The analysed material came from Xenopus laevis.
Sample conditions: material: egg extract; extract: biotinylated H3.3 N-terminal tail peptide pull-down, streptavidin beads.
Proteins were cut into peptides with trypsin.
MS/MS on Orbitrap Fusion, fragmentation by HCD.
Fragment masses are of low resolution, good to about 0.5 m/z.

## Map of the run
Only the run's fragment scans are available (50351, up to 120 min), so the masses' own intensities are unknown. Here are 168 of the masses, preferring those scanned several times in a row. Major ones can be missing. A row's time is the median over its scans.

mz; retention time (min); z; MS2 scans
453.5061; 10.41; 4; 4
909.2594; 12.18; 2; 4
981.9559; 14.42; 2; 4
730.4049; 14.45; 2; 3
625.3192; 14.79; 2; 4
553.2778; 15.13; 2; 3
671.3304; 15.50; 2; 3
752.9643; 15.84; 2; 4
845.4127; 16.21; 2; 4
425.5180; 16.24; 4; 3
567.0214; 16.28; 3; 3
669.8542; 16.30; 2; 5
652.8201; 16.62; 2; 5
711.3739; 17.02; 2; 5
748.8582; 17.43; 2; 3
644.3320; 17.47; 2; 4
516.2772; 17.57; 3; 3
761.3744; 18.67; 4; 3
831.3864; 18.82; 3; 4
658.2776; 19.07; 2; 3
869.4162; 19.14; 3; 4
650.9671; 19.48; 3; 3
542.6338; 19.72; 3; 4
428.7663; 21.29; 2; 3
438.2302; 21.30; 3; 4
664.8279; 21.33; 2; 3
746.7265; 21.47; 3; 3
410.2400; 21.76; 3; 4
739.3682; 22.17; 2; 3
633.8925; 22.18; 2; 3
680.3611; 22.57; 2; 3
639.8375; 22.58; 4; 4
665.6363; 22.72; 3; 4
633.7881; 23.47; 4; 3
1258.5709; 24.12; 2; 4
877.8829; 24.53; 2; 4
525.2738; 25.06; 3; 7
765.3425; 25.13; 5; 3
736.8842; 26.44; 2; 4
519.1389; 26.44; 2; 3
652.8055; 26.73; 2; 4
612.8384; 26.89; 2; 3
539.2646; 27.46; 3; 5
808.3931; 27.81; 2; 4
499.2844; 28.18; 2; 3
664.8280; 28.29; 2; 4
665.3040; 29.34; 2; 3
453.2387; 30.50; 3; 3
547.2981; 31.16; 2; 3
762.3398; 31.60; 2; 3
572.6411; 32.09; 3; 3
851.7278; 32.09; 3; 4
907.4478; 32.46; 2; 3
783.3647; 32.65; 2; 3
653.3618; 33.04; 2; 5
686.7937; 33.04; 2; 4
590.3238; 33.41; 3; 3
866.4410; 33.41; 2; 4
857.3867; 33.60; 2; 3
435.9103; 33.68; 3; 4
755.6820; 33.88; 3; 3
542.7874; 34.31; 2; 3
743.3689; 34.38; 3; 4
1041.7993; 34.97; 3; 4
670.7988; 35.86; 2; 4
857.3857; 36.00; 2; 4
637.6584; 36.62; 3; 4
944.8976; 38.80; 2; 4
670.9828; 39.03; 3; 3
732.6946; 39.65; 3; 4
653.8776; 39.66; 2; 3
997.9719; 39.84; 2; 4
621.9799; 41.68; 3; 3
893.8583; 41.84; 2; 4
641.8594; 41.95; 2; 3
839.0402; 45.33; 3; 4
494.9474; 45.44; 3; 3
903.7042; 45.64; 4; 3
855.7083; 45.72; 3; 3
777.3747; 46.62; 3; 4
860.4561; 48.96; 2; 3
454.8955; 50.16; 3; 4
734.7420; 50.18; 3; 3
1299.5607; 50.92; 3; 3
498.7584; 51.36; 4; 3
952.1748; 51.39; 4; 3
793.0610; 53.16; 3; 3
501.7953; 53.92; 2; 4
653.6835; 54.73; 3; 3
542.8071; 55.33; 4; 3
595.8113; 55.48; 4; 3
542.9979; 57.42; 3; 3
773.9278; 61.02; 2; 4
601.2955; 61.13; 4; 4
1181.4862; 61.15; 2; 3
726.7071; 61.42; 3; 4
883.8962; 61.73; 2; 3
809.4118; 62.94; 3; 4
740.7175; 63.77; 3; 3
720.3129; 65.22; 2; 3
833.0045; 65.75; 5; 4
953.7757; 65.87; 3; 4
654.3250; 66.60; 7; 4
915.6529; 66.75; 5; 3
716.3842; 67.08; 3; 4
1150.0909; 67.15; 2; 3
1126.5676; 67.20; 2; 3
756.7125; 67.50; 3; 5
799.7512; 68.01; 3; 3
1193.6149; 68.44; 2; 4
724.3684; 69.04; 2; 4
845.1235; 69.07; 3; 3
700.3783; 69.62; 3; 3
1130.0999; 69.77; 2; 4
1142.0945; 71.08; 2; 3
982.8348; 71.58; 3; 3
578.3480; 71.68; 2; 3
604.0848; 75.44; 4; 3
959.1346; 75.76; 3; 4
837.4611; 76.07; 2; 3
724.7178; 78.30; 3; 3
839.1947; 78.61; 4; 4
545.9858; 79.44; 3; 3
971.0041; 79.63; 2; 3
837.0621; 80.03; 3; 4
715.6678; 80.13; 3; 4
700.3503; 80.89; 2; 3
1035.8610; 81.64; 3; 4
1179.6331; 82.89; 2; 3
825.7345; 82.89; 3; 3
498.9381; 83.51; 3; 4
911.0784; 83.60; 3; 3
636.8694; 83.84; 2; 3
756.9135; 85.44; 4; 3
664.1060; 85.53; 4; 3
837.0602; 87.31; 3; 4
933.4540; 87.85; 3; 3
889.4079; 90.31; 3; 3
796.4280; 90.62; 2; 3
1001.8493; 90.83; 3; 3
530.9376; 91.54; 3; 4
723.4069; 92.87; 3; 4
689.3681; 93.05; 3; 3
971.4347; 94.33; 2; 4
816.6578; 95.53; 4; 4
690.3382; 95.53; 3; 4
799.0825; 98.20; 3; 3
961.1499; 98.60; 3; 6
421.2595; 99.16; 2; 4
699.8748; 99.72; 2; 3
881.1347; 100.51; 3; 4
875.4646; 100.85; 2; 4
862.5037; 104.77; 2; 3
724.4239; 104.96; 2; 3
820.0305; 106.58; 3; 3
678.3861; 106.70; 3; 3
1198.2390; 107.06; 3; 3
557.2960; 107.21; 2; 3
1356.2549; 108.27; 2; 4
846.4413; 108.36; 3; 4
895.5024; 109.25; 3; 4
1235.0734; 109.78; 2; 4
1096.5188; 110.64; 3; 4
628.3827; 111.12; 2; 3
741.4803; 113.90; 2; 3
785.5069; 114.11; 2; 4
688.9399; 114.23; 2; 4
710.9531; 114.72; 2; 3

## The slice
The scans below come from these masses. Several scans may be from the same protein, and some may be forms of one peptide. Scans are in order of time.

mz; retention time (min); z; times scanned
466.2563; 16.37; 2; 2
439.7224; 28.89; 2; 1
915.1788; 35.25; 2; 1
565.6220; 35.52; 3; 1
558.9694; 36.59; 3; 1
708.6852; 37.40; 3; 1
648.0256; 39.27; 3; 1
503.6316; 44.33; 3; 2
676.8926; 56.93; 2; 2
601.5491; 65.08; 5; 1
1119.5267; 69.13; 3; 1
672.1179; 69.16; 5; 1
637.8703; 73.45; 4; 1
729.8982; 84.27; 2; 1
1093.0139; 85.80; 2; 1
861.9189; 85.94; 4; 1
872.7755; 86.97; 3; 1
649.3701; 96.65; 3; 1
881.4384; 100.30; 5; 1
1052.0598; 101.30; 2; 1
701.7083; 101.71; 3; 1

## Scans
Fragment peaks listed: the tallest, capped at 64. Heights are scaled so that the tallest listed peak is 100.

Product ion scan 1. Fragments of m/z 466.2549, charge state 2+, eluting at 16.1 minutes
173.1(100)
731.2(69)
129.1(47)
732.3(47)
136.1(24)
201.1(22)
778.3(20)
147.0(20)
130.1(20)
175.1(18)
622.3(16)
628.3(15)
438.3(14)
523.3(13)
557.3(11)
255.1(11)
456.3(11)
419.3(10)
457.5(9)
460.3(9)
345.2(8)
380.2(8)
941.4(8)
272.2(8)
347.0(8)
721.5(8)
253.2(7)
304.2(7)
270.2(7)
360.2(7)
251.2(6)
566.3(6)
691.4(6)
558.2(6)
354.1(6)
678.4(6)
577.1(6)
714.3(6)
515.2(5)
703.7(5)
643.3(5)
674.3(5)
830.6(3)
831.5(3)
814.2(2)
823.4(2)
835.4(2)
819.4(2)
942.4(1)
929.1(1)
Top candidate: TVCATALPR
Posterior probability: 99%
Lower-ranked matches: none found
Protein: T-complex protein 1 subunit theta (cct8.L, Q7ZTL5)
Fragment ions: 173.1 is a(2), 175.1 is y(1), 201.1 is b(2), 255.1 is y(2)-NH3, 272.2 is y(2), 304.2 is b(3), 456.3 is y(4), 557.3 is y(5), 628.3 is y(6), 643.3 is b(7)-NH3, 714.3 is y(7)-NH3, 731.2 is y(7)

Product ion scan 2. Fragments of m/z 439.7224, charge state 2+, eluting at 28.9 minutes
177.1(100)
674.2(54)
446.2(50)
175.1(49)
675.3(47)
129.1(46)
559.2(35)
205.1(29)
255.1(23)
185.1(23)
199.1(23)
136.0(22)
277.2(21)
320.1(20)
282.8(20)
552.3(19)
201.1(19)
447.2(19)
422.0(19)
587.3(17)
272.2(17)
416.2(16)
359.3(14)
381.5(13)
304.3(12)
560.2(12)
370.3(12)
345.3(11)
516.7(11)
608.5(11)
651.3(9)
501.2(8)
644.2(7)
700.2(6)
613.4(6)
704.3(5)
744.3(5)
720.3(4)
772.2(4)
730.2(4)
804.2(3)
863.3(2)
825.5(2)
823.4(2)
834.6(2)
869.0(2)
Top candidate: GFDLSSPR
Posterior probability: 99%
Lower-ranked matches: none found
Protein: Gem-associated protein 7 (gemin7.S, A0A1L8F3K0)
Fragment ions: 175.1 is y(1), 177.1 is a(2), 205.1 is b(2), 255.1 is y(2)-NH3, 272.2 is y(2), 320.1 is b(3), 359.3 is y(3), 446.2 is y(4), 447.2 is y(4) iso1, 559.2 is y(5), 560.2 is y(5) iso1, 674.2 is y(6), 704.3 is b(7)

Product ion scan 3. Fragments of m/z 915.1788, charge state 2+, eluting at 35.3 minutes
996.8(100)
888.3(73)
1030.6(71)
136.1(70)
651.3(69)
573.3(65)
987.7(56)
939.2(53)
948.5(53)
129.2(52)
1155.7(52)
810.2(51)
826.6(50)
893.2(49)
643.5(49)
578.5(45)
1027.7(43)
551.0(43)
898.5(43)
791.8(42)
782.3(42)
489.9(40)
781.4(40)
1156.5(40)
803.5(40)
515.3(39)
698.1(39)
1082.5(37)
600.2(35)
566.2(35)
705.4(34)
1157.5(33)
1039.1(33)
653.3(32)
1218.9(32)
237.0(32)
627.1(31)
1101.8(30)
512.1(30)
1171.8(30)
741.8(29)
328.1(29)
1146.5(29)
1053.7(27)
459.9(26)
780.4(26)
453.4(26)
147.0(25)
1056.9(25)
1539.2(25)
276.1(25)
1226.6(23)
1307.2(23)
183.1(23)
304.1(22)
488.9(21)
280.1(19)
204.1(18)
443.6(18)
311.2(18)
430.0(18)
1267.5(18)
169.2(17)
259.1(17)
Top candidate: unassigned

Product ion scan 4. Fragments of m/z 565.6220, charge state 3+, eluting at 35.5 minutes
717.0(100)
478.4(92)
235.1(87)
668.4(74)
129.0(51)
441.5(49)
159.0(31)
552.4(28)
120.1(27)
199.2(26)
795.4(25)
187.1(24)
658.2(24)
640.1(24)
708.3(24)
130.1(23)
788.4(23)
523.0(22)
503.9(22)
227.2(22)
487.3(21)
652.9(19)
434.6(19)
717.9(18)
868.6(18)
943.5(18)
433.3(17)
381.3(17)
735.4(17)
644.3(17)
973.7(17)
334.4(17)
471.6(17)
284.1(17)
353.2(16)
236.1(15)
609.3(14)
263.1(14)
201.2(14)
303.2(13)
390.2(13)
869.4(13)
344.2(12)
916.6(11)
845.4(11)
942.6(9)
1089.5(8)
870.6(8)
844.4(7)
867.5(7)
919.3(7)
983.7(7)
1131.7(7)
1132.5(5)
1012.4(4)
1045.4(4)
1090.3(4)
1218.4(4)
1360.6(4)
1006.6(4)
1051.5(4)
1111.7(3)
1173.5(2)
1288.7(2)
Top candidate: DFPGFSAGKDADAIRK
Posterior probability: 99%
Lower-ranked matches: none found
Protein: Annexin (anxa3.L, Q6GQ58)
Fragment ions: 120.1 is imm(F), 129.0 is y(1)-H2O, 235.1 is a(2), 263.1 is b(2), 303.2 is y(2), 381.3 is b(8)-H2O 2+, 390.2 is b(8) 2+, 478.4 is y(14) 3+ or y(9)-H2O 2+, 487.3 is y(4) or y(9) 2+, 523.0 is y(10) 2+, 640.1 is y(12) 2+, 668.4 is y(13) 2+, 717.0 is y(14) 2+, 788.4 is y(7), 916.6 is y(8), 973.7 is y(9), 1131.7 is y(11), 1132.5 is y(11) iso1

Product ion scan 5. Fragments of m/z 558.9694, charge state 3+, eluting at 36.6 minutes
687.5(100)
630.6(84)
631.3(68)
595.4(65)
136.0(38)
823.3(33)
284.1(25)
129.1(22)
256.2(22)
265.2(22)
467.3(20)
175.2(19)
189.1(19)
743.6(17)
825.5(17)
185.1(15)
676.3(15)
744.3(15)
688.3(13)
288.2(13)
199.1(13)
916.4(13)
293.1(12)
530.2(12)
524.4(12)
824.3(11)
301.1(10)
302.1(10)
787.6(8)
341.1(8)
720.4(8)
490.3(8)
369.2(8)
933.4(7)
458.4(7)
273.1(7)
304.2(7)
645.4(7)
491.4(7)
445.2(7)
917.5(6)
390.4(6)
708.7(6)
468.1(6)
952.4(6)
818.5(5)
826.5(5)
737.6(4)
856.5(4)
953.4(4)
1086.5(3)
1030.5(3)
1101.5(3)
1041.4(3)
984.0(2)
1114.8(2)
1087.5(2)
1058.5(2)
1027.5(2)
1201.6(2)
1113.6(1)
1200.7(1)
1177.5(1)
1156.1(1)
Top candidate: TSILAAANPVGGRYER
Posterior probability: 99%
Lower-ranked matches: none found
Protein: Maternal DNA replication licensing factor mcm6 (mmcm6, Q5FWY4)
Fragment ions: 136.0 is imm(Y), 175.2 is y(1), 189.1 is b(2), 284.1 is b(3)-H2O, 304.2 is y(2), 341.1 is y(5) 2+, 369.2 is y(6) 2+, 467.3 is y(3), 468.1 is y(3) iso1, 524.4 is y(9) 2+, 595.4 is y(11) 2+, 630.6 is y(12) 2+, 687.5 is y(13) 2+, 720.4 is y(6)-NH3, 744.3 is y(14) 2+, 787.6 is y(15) 2+, 818.5 is y(7)-H2O, 933.4 is y(8)

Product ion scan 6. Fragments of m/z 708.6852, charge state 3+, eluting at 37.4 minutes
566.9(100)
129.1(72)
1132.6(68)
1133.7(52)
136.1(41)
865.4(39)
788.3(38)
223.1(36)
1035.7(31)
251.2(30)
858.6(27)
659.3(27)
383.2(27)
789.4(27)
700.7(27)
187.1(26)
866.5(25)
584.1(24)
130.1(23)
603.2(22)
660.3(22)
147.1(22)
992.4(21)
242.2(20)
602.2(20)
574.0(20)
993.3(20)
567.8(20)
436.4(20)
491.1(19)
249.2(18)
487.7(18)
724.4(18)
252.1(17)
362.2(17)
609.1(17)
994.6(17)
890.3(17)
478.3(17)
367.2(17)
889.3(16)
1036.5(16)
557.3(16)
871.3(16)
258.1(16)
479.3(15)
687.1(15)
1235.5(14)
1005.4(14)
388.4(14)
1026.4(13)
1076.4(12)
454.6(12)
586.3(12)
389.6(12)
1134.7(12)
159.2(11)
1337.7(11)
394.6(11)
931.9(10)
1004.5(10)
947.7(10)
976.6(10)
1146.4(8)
Top candidate: HITSYGETCPGLDQYAIKK
Posterior probability: 99%
Lower-ranked matches: none found
Protein: T-complex protein 1 subunit theta (cct8.L, Q7ZTL5)
Fragment ions: 129.1 is y(1)-H2O, 136.1 is imm(Y), 147.1 is y(1), 223.1 is a(2), 251.2 is b(2), 258.1 is y(2)-NH3, 394.6 is b(7) 2+, 487.7 is b(9)-H2O 2+, 566.9 is y(10) 2+, 574.0 is b(11) 2+, 602.2 is b(5), 659.3 is b(6), 724.4 is y(13)-H2O 2+, 788.3 is b(7), 865.4 is y(7), 866.5 is y(7) iso1, 871.3 is b(8)-H2O, 889.3 is b(8), 992.4 is b(9), 1035.7 is y(9), 1036.5 is y(9) iso1, 1132.6 is y(10), 1133.7 is y(10) iso1, 1146.4 is b(11), 1235.5 is y(11)

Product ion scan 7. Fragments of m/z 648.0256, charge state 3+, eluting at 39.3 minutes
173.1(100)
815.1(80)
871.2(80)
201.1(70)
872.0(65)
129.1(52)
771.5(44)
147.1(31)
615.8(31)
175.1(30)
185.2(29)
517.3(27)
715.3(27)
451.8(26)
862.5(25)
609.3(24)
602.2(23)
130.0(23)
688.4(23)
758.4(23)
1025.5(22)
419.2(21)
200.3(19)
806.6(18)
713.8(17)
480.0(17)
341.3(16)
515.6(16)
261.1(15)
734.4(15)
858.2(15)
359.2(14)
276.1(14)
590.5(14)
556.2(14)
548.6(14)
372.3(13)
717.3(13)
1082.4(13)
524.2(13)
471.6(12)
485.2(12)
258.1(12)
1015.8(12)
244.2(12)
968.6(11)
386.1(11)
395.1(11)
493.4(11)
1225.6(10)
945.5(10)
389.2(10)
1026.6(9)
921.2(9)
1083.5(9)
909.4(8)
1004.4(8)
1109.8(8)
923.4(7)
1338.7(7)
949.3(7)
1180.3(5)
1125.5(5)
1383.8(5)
Top candidate: SILSSASATVGHGISAVKEK
Posterior probability: 99%
Lower-ranked matches: none found
Protein: protein NOXP20 isoform X1 (fam114a1.L, A0A1L8HTP8)
Fragment ions: 129.1 is y(1)-H2O, 147.1 is y(1), 173.1 is a(2), 201.1 is b(2), 258.1 is y(2)-H2O, 276.1 is y(2), 386.1 is y(3)-H2O, 485.2 is y(4)-H2O or y(9) 2+, 556.2 is b(12) 2+ or y(5)-H2O, 717.3 is b(8), 771.5 is y(16) 2+, 815.1 is y(17) 2+, 862.5 is y(18)-H2O 2+, 871.2 is y(18) 2+, 968.6 is y(9), 1025.5 is y(10), 1026.6 is y(10) iso1, 1225.6 is y(12), 1383.8 is y(14)

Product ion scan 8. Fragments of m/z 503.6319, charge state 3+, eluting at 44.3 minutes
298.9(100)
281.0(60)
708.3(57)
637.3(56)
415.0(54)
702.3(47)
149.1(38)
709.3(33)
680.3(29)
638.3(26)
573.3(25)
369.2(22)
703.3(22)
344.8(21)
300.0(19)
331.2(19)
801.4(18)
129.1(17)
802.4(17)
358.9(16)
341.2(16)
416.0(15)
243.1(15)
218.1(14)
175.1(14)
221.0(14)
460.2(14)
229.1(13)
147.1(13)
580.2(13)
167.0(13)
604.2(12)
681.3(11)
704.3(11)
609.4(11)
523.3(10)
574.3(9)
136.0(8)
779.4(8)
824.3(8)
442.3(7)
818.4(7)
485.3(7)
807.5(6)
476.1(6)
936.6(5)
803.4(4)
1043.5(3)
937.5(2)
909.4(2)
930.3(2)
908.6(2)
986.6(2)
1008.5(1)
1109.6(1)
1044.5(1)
Top candidate: RLVPGGGAVEIELAK
Posterior probability: 99%
Lower-ranked matches: none found
Protein: T-complex protein 1 subunit theta (cct8.L, Q7ZTL5)
Fragment ions: 129.1 is a(1) or y(1)-H2O, 136.0 is b(2) 2+, 147.1 is y(1), 218.1 is y(2), 331.2 is y(3), 341.2 is a(3), 369.2 is b(3), 442.3 is y(4)-H2O, 460.2 is y(4), 523.3 is b(5), 573.3 is y(5), 574.3 is y(5) iso1, 580.2 is b(6), 637.3 is b(7), 638.3 is b(7) iso1, 702.3 is y(6), 703.3 is y(6) iso1, 708.3 is b(8), 709.3 is b(8) iso1, 779.4 is a(9), 801.4 is y(7), 807.5 is b(9), 936.6 is b(10), 937.5 is b(10) iso1, 1043.5 is y(11), 1044.5 is y(11) iso1

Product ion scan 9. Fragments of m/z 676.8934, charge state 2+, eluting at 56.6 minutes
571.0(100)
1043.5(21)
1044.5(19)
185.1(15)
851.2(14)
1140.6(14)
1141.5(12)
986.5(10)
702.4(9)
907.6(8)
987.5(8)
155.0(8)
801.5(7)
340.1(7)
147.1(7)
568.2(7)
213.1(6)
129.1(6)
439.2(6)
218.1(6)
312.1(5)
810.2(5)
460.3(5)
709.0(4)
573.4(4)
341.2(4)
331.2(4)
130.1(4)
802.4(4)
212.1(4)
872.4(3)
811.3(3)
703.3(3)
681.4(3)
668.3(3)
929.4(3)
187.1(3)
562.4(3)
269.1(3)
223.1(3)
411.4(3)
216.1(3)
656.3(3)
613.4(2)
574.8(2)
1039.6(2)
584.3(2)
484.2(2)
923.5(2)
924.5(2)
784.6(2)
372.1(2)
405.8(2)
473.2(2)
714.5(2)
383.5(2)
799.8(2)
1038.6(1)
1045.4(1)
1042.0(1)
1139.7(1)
Compared with scan 8, this peptide measures about 156.10 Da lighter. Shared peaks include that scan's y(1), y(2), y(3), y(4), y(5), y(6), y(7) and y(11). Shifted by that mass: that scan's b(3) to 213.1 (b(2) here).
Top candidate: LVPGGGAVEIELAK
Posterior probability: 99%
Lower-ranked matches: none found
Protein: T-complex protein 1 subunit theta (cct8.L, Q7ZTL5)
Fragment ions: 129.1 is y(1)-H2O, 147.1 is y(1), 185.1 is a(2), 213.1 is b(2), 218.1 is y(2), 331.2 is y(3), 460.3 is y(4), 571.0 is y(12) 2+, 573.4 is y(5), 702.4 is y(6), 703.3 is y(6) iso1, 801.5 is y(7), 802.4 is y(7) iso1, 872.4 is y(8), 929.4 is y(9), 986.5 is y(10), 987.5 is y(10) iso1, 1043.5 is y(11), 1140.6 is y(12), 1141.5 is y(12) iso1

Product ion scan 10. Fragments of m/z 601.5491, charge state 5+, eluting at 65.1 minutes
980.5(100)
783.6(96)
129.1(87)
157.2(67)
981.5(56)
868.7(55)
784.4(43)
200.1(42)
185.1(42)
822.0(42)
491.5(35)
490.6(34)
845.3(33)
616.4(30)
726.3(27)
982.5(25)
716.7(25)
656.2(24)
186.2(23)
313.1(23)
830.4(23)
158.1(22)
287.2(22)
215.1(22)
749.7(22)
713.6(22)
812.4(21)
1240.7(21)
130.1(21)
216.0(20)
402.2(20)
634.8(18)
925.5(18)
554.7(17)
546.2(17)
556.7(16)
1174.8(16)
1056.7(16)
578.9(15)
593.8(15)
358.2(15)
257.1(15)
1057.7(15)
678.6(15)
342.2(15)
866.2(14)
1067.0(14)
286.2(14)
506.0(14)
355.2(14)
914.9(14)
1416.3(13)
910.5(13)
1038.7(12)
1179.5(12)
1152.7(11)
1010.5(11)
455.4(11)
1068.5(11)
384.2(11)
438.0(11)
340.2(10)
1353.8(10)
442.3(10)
Top candidate: LATNAAITVLRVDQIIMAKPAGGPKAPTGK isolated at M+1
Posterior probability: 95%
Lower-ranked matches: none found
Protein: T-complex protein 1 subunit theta (cct8.L, Q7ZTL5)
Fragment ions: 129.1 is y(1)-H2O, 157.2 is a(2), 185.1 is b(2), 286.2 is b(3), 287.2 is y(3)-H2O, 384.2 is y(4)-H2O, 402.2 is y(4), 442.3 is y(10) 2+, 490.6 is y(11) 2+, 783.6 is y(23) 3+, 812.4 is y(9), 845.3 is y(25) 3+, 868.7 is y(26) 3+, 980.5 is y(11), 981.5 is y(11) iso1, 1174.8 is y(23) 2+, 1179.5 is y(13)

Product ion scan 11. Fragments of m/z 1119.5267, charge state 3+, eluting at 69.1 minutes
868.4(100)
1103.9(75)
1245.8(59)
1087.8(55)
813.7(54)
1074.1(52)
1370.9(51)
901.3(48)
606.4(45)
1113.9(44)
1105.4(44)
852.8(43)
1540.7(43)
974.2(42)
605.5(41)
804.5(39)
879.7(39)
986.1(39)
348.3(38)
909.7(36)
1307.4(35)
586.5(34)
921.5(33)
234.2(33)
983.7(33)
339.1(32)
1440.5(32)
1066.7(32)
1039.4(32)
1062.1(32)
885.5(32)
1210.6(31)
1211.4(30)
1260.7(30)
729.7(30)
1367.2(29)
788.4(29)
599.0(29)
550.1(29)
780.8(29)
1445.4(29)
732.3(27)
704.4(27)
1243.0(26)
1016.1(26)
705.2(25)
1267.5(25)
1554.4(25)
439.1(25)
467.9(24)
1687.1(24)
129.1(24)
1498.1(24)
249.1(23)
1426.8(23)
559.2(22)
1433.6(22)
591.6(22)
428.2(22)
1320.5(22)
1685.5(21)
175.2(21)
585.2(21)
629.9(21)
Top candidate: LYAMHQEGNKNVGFDIEAETAAVKDMMESK
Posterior probability: 90%
Lower-ranked matches: none found
Protein: T-complex protein 1 subunit theta (cct8.L, Q7ZTL5)
Fragment ions: 129.1 is y(1)-H2O, 234.2 is y(2), 249.1 is a(2), 348.3 is b(3), 852.8 is b(15) 2+, 868.4 is y(7), 909.7 is b(16) 2+, 974.2 is b(17) 2+, 1074.1 is b(19) 2+, 1113.9 is p-H2O 3+, 1210.6 is y(11), 1243.0 is y(23) 2+, 1307.4 is y(24) 2+, 1498.1 is b(27) 2+, 1540.7 is y(28) 2+

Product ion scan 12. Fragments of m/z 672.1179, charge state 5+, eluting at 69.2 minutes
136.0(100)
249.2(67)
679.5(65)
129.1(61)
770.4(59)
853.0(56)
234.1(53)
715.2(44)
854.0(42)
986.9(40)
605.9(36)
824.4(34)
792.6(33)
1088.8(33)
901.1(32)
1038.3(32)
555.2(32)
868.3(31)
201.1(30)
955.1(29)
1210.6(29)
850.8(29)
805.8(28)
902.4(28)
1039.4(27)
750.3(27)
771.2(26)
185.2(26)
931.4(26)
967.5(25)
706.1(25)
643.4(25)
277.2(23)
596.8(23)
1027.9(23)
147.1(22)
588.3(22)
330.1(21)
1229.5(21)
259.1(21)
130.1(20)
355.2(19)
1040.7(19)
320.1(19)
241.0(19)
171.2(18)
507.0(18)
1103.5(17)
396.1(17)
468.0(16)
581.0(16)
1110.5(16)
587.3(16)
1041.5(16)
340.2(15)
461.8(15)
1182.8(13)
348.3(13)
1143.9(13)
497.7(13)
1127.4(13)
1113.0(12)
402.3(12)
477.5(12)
The same neutral mass as scan 11, in a different charge state and at about the same time. Recurring here: scan 11's b(3), b(15) 2+, y(2), y(7) and y(11).
Top candidate: LYAMHQEGNKNVGFDIEAETAAVKDMMESK
Posterior probability: 99%
Lower-ranked matches: none found
Protein: T-complex protein 1 subunit theta (cct8.L, Q7ZTL5)
Fragment ions: 129.1 is y(1)-H2O, 136.0 is imm(Y), 147.1 is y(1), 234.1 is y(2), 249.2 is a(2), 259.1 is b(2)-H2O, 277.2 is b(2), 320.1 is a(3), 330.1 is b(3)-H2O, 348.3 is b(3), 555.2 is y(10) 2+, 588.3 is a(5), 605.9 is y(11) 2+, 706.1 is y(13) 2+, 750.3 is b(20) 3+, 770.4 is y(14) 2+, 853.0 is b(15) 2+, 868.3 is y(7), 902.4 is a(8), 967.5 is y(8), 986.9 is y(18) 2+, 1038.3 is y(9), 1039.4 is y(9) iso1, 1210.6 is y(11)

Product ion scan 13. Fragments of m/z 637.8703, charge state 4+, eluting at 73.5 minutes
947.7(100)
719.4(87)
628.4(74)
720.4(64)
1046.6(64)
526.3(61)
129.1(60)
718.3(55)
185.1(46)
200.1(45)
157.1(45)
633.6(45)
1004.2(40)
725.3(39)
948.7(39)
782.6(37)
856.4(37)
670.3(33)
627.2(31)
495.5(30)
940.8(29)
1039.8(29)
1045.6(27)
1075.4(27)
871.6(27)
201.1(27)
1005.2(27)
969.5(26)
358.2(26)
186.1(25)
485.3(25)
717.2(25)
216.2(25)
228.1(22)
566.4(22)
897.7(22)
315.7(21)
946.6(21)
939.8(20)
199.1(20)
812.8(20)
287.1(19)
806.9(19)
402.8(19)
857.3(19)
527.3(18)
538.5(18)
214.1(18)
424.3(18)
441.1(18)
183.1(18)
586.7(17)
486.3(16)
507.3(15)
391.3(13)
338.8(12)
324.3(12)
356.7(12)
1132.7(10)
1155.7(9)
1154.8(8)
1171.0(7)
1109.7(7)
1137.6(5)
Top candidate: LATNAAITVLRVDQIIMAKPAGGPK
Posterior probability: 99%
Lower-ranked matches: none found
Protein: T-complex protein 1 subunit theta (cct8.L, Q7ZTL5)
Fragment ions: 129.1 is y(1)-H2O, 157.1 is a(2), 185.1 is b(2), 358.2 is y(4), 526.3 is y(6), 527.3 is y(6) iso1, 633.6 is p-H2O 4+, 670.3 is b(13) 2+, 717.2 is y(21) 3+, 725.3 is y(8), 812.8 is y(24) 3+, 856.4 is y(9), 857.3 is y(9) iso1, 947.7 is y(18) 2+, 969.5 is y(10), 1004.2 is y(19) 2+, 1039.8 is y(20) 2+, 1075.4 is y(21) 2+

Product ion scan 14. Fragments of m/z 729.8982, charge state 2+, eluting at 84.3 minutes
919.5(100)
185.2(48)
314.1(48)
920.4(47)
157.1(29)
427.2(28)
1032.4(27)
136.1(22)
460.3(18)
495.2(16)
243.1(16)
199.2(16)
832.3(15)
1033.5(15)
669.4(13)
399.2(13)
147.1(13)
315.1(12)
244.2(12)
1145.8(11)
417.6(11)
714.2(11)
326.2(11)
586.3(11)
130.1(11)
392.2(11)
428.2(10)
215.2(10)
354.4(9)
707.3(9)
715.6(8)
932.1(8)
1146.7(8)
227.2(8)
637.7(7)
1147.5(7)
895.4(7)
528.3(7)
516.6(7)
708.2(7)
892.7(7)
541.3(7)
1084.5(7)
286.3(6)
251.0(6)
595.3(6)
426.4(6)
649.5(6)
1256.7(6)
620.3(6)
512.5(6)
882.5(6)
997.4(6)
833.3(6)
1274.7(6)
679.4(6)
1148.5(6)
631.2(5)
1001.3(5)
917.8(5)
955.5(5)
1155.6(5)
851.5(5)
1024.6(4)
Top candidate: ALEILPDLVCSSAK
Posterior probability: 99%
Lower-ranked matches: none found
Protein: T-complex protein 1 subunit theta (cct8.L, Q7ZTL5)
Fragment ions: 130.1 is y(1)-NH3, 147.1 is y(1), 157.1 is a(2), 185.2 is b(2), 286.3 is a(3), 314.1 is b(3), 354.4 is y(7) 2+, 392.2 is y(4), 399.2 is a(4), 427.2 is b(4), 428.2 is b(4) iso1, 460.3 is y(9) 2+, 495.2 is y(5), 707.3 is y(7), 919.5 is y(9), 920.4 is y(9) iso1, 1032.4 is y(10), 1033.5 is y(10) iso1, 1145.8 is y(11), 1146.7 is y(11) iso1, 1256.7 is y(12)-H2O, 1274.7 is y(12)

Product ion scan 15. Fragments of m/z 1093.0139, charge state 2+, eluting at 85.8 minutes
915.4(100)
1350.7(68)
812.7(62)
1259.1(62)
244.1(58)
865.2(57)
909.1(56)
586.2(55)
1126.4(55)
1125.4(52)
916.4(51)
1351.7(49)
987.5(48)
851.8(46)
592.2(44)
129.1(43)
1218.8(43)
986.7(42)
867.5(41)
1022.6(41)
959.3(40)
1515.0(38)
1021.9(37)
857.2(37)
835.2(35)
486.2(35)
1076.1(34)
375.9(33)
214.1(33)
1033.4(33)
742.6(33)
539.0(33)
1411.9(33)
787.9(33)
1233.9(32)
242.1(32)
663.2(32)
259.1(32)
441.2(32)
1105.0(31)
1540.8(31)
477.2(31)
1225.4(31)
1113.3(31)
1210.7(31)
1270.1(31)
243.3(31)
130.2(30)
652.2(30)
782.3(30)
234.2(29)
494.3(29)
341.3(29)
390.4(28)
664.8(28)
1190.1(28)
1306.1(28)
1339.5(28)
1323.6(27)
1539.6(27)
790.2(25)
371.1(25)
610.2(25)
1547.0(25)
Compared with scan 12, this peptide measures about 1171.54 Da lighter. The peaks in common include scan 12's y(2), y(11) and y(18) 2+.
Top candidate: NVGFDIEAETAAVKDMMESK
Posterior probability: 90%
Lower-ranked matches: none found
Protein: T-complex protein 1 subunit theta (cct8.L, Q7ZTL5)
Fragment ions: 129.1 is y(1)-H2O, 214.1 is b(2), 234.2 is y(2), 390.4 is a(4), 494.3 is y(4), 986.7 is y(18) 2+, 1210.7 is y(11), 1218.8 is b(12), 1339.5 is y(12), 1539.6 is y(14), 1540.8 is y(14) iso1

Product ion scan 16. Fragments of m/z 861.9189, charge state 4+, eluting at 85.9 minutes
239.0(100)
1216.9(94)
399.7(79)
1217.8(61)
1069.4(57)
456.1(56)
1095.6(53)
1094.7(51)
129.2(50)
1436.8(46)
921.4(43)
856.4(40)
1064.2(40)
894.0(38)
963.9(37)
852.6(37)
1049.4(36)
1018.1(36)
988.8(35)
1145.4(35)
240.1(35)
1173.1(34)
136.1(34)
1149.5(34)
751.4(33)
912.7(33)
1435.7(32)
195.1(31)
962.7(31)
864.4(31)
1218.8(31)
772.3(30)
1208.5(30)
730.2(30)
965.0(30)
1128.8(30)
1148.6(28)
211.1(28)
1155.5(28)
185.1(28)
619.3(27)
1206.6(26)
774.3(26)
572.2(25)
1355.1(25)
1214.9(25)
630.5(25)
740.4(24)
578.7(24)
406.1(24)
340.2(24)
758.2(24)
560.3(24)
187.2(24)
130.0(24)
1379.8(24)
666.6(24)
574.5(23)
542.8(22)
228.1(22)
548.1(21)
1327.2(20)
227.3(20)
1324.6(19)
Top candidate: THPVHPELVSGTFLCMDCQSIVKDVEQQFR isolated at M+1
Posterior probability: 90%
Lower-ranked matches: none found
Protein: Maternal DNA replication licensing factor mcm6 (mmcm6, Q5FWY4)
Fragment ions: 211.1 is a(2), 239.0 is b(2), 399.7 is b(7) 2+, 456.1 is b(8) 2+, 560.3 is y(4)-H2O, 572.2 is b(5), 758.2 is b(14) 2+ or y(19)-H2O 3+, 921.4 is y(7), 1049.4 is y(8), 1069.4 is y(28) 3+, 1145.4 is y(19) 2+, 1148.6 is y(9) or b(21) 2+, 1208.5 is y(21)-H2O 2+, 1436.8 is y(25) 2+

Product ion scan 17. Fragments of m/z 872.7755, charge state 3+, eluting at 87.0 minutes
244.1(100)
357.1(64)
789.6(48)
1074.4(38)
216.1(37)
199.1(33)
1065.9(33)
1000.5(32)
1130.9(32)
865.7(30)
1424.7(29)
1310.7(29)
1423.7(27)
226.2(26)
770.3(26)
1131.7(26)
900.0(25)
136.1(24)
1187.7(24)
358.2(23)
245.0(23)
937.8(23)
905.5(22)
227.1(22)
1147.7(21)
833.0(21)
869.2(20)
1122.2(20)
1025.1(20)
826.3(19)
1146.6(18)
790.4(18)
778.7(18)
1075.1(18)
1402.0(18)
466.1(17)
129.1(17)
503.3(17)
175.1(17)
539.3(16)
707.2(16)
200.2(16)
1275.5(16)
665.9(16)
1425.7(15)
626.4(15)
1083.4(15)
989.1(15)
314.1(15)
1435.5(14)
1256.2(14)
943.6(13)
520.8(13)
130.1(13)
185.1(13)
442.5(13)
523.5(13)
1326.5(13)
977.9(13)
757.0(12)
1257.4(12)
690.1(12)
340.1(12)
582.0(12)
Top candidate: NEILFSDFNINYNNEPLLYRK
Posterior probability: 90%
Lower-ranked matches: none found
Protein: tRNA(His) guanylyltransferase (thg1l.L, A0A8J1MHD6)
Fragment ions: 129.1 is y(1)-H2O, 136.1 is imm(Y), 216.1 is a(2), 226.2 is b(2)-H2O, 244.1 is b(2), 340.1 is b(3)-NH3, 357.1 is b(3), 466.1 is y(3), 789.6 is y(6), 790.4 is y(6) iso1, 826.3 is y(13) 2+, 905.5 is b(15)-H2O 2+, 1000.5 is y(16) 2+, 1074.4 is y(17) 2+, 1130.9 is y(18) 2+, 1146.6 is y(9), 1423.7 is y(11), 1424.7 is y(11) iso1

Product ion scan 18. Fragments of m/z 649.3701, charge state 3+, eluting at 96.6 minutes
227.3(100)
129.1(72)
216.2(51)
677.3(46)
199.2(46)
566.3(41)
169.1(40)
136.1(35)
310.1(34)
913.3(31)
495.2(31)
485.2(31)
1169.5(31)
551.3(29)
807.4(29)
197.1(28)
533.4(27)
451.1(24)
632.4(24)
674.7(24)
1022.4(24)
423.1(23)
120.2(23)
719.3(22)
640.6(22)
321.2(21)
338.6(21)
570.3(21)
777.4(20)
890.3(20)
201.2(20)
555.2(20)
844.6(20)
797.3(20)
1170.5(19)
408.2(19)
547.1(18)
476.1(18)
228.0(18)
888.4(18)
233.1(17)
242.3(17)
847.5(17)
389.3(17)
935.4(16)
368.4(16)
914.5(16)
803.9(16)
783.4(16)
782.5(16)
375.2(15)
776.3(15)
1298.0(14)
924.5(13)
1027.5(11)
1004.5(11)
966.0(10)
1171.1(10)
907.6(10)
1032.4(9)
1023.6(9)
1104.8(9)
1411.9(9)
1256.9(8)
Top candidate: LLLPVLQFSQIQASSSKS
Posterior probability: 99%
Lower-ranked matches: none found
Protein: protein NOXP20 isoform X1 (fam114a1.L, A0A1L8HTP8)
Fragment ions: 120.2 is imm(F), 199.2 is a(2), 227.3 is b(2), 321.2 is y(3), 408.2 is y(4), 495.2 is y(5), 566.3 is y(6), 570.3 is b(10) 2+, 677.3 is y(7)-NH3, 777.4 is b(7), 803.9 is y(15) 2+, 807.4 is y(8), 907.6 is b(8)-NH3, 924.5 is b(8), 935.4 is y(9), 1004.5 is y(10)-H2O, 1022.4 is y(10), 1023.6 is y(10) iso1, 1169.5 is y(11), 1170.5 is y(11) iso1

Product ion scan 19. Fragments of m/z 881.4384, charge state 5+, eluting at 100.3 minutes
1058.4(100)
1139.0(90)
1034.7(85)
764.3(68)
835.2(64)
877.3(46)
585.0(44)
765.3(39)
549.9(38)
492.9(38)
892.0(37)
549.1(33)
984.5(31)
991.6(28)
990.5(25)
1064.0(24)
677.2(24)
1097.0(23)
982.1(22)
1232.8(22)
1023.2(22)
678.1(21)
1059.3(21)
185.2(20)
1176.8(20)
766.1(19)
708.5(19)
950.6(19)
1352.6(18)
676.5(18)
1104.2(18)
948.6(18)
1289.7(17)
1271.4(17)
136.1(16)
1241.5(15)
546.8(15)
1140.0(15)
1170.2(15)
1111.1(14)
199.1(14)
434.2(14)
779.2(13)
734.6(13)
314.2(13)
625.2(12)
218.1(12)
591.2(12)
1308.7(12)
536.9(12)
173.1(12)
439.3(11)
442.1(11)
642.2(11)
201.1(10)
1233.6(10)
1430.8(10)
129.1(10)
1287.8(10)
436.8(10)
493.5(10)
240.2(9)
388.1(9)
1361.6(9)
Top candidate: LAEQVTDERTAHFGLLFDEYQGLSHLEALEILSNESEAK
Posterior probability: 98%
Lower-ranked matches: none found
Protein: protein NOXP20 isoform X1 (fam114a1.L, A0A1L8HTP8)
Fragment ions: 129.1 is y(1)-H2O, 136.1 is imm(Y), 185.2 is b(2), 201.1 is y(2)-NH3, 218.1 is y(2), 314.2 is b(3), 434.2 is y(4), 439.3 is y(8) 2+, 442.1 is b(4), 625.2 is b(6)-NH3, 642.2 is b(6), 676.5 is b(12) 2+, 677.2 is y(6), 764.3 is y(7), 765.3 is y(7) iso1, 835.2 is b(15) 2+, 877.3 is y(8), 990.5 is y(9), 1034.7 is y(19) 2+, 1064.0 is y(28) 3+, 1139.0 is b(30) 3+, 1232.8 is b(21) 2+ or y(11), 1308.7 is b(23)-H2O 2+, 1361.6 is b(24) 2+, 1430.8 is y(38) 3+

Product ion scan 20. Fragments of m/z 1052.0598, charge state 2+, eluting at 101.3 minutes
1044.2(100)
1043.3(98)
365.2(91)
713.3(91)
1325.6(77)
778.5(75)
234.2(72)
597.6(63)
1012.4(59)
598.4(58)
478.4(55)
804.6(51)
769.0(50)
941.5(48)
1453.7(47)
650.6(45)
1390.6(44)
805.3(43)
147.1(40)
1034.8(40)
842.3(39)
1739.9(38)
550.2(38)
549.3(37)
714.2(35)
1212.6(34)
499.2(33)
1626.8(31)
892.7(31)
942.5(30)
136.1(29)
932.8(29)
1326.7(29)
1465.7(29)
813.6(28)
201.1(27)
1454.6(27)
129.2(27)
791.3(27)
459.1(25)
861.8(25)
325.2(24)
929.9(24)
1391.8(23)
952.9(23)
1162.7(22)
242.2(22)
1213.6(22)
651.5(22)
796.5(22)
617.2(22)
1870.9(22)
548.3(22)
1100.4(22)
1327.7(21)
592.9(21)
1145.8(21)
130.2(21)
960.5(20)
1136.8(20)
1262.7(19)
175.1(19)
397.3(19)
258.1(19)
Top candidate: NLRDVDEVASLLQTAIMSK
Posterior probability: 99%
Lower-ranked matches: none found
Protein: T-complex protein 1 subunit theta (cct8.L, Q7ZTL5)
Fragment ions: 129.2 is y(1)-H2O, 147.1 is y(1), 234.2 is y(2), 365.2 is y(3), 478.4 is y(4), 499.2 is b(4), 549.3 is y(5), 550.2 is b(10) 2+, 650.6 is y(6), 651.5 is y(6) iso1, 713.3 is b(6), 714.2 is b(6) iso1, 778.5 is y(7), 813.6 is b(15) 2+, 842.3 is b(7), 941.5 is b(8), 942.5 is b(8) iso1, 1012.4 is b(9), 1043.3 is p-H2O 2+, 1162.7 is y(11), 1212.6 is b(11), 1213.6 is b(11) iso1, 1325.6 is b(12), 1326.7 is b(12) iso1, 1390.6 is y(13), 1453.7 is b(13), 1454.6 is b(13) iso1

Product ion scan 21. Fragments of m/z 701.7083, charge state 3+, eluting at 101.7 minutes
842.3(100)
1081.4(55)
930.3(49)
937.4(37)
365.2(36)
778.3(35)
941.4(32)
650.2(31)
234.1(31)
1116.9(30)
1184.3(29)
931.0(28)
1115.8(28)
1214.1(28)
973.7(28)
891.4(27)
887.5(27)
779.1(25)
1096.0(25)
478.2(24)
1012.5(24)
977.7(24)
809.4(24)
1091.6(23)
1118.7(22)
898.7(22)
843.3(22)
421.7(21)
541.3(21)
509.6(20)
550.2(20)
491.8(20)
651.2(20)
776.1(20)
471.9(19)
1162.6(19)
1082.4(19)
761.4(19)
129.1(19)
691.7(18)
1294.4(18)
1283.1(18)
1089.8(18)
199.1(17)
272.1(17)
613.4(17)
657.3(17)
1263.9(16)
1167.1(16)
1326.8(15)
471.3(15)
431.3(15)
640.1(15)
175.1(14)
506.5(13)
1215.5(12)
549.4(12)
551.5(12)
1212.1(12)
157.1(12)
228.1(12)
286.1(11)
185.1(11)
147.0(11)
The same neutral mass as scan 20, in a different charge state and at about the same time. The peaks in common include that scan's y(1), y(2), y(3), y(4), y(5), y(6), y(7) and y(11).
Top candidate: NLRDVDEVASLLQTAIMSK
Posterior probability: 99%
Lower-ranked matches: none found
Protein: T-complex protein 1 subunit theta (cct8.L, Q7ZTL5)
Fragment ions: 129.1 is y(1)-H2O, 147.0 is y(1), 228.1 is b(2), 234.1 is y(2), 365.2 is y(3), 421.7 is b(7) 2+, 471.3 is b(8) 2+ or a(4), 478.2 is y(4), 541.3 is b(10)-H2O 2+, 549.4 is y(5), 550.2 is b(10) 2+, 650.2 is y(6), 761.4 is y(7)-NH3, 778.3 is y(7), 842.3 is b(7), 843.3 is b(7) iso1, 891.4 is y(8), 941.4 is b(8), 1012.5 is b(9), 1081.4 is b(10)-H2O, 1082.4 is b(10)-H2O iso1, 1091.6 is y(10), 1162.6 is y(11)

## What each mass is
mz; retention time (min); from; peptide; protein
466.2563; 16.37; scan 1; TVCATALPR; cct8.L
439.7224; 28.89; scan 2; GFDLSSPR; gemin7.S
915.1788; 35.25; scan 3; no label; -
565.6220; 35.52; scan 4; DFPGFSAGKDADAIRK; anxa3.L
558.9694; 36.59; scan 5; TSILAAANPVGGRYER; mmcm6
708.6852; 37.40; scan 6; HITSYGETCPGLDQYAIKK; cct8.L
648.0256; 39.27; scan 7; SILSSASATVGHGISAVKEK; fam114a1.L
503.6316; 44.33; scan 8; RLVPGGGAVEIELAK; cct8.L
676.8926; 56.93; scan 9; LVPGGGAVEIELAK; cct8.L
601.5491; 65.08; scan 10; LATNAAITVLRVDQIIMAKPAGGPKAPTGK isolated at M+1; cct8.L
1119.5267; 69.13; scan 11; LYAMHQEGNKNVGFDIEAETAAVKDMMESK; cct8.L
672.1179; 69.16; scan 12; LYAMHQEGNKNVGFDIEAETAAVKDMMESK; cct8.L
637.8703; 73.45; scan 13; LATNAAITVLRVDQIIMAKPAGGPK; cct8.L
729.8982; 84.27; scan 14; ALEILPDLVCSSAK; cct8.L
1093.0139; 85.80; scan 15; NVGFDIEAETAAVKDMMESK; cct8.L
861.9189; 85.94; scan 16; THPVHPELVSGTFLCMDCQSIVKDVEQQFR isolated at M+1; mmcm6
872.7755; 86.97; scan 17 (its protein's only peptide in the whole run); NEILFSDFNINYNNEPLLYRK; thg1l.L (rests on one peptide)
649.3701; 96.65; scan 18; LLLPVLQFSQIQASSSKS; fam114a1.L
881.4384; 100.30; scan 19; LAEQVTDERTAHFGLLFDEYQGLSHLEALEILSNESEAK; fam114a1.L
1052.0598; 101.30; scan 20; NLRDVDEVASLLQTAIMSK; cct8.L
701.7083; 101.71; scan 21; NLRDVDEVASLLQTAIMSK; cct8.L

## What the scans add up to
- Scans 1, 6, 8, 9, 10, 11, 12, 13, 14, 15, 20 and 21: 10 peptides of T-complex protein 1 subunit theta (cct8.L, Q7ZTL5). These scans cover residues 139-171, 327-335, 407-440, 467-496 and 510-539 of its 546 residues.
- Scans 5 and 16: 2 peptides of Maternal DNA replication licensing factor mcm6 (mmcm6, Q5FWY4). These scans cover residues 146-175 and 499-514 of its 821 residues.
- Scans 7, 18 and 19: 3 peptides of protein NOXP20 isoform X1 (fam114a1.L, A0A1L8HTP8). These scans cover residues 108-127, 244-282 and 507-524 of its 524 residues.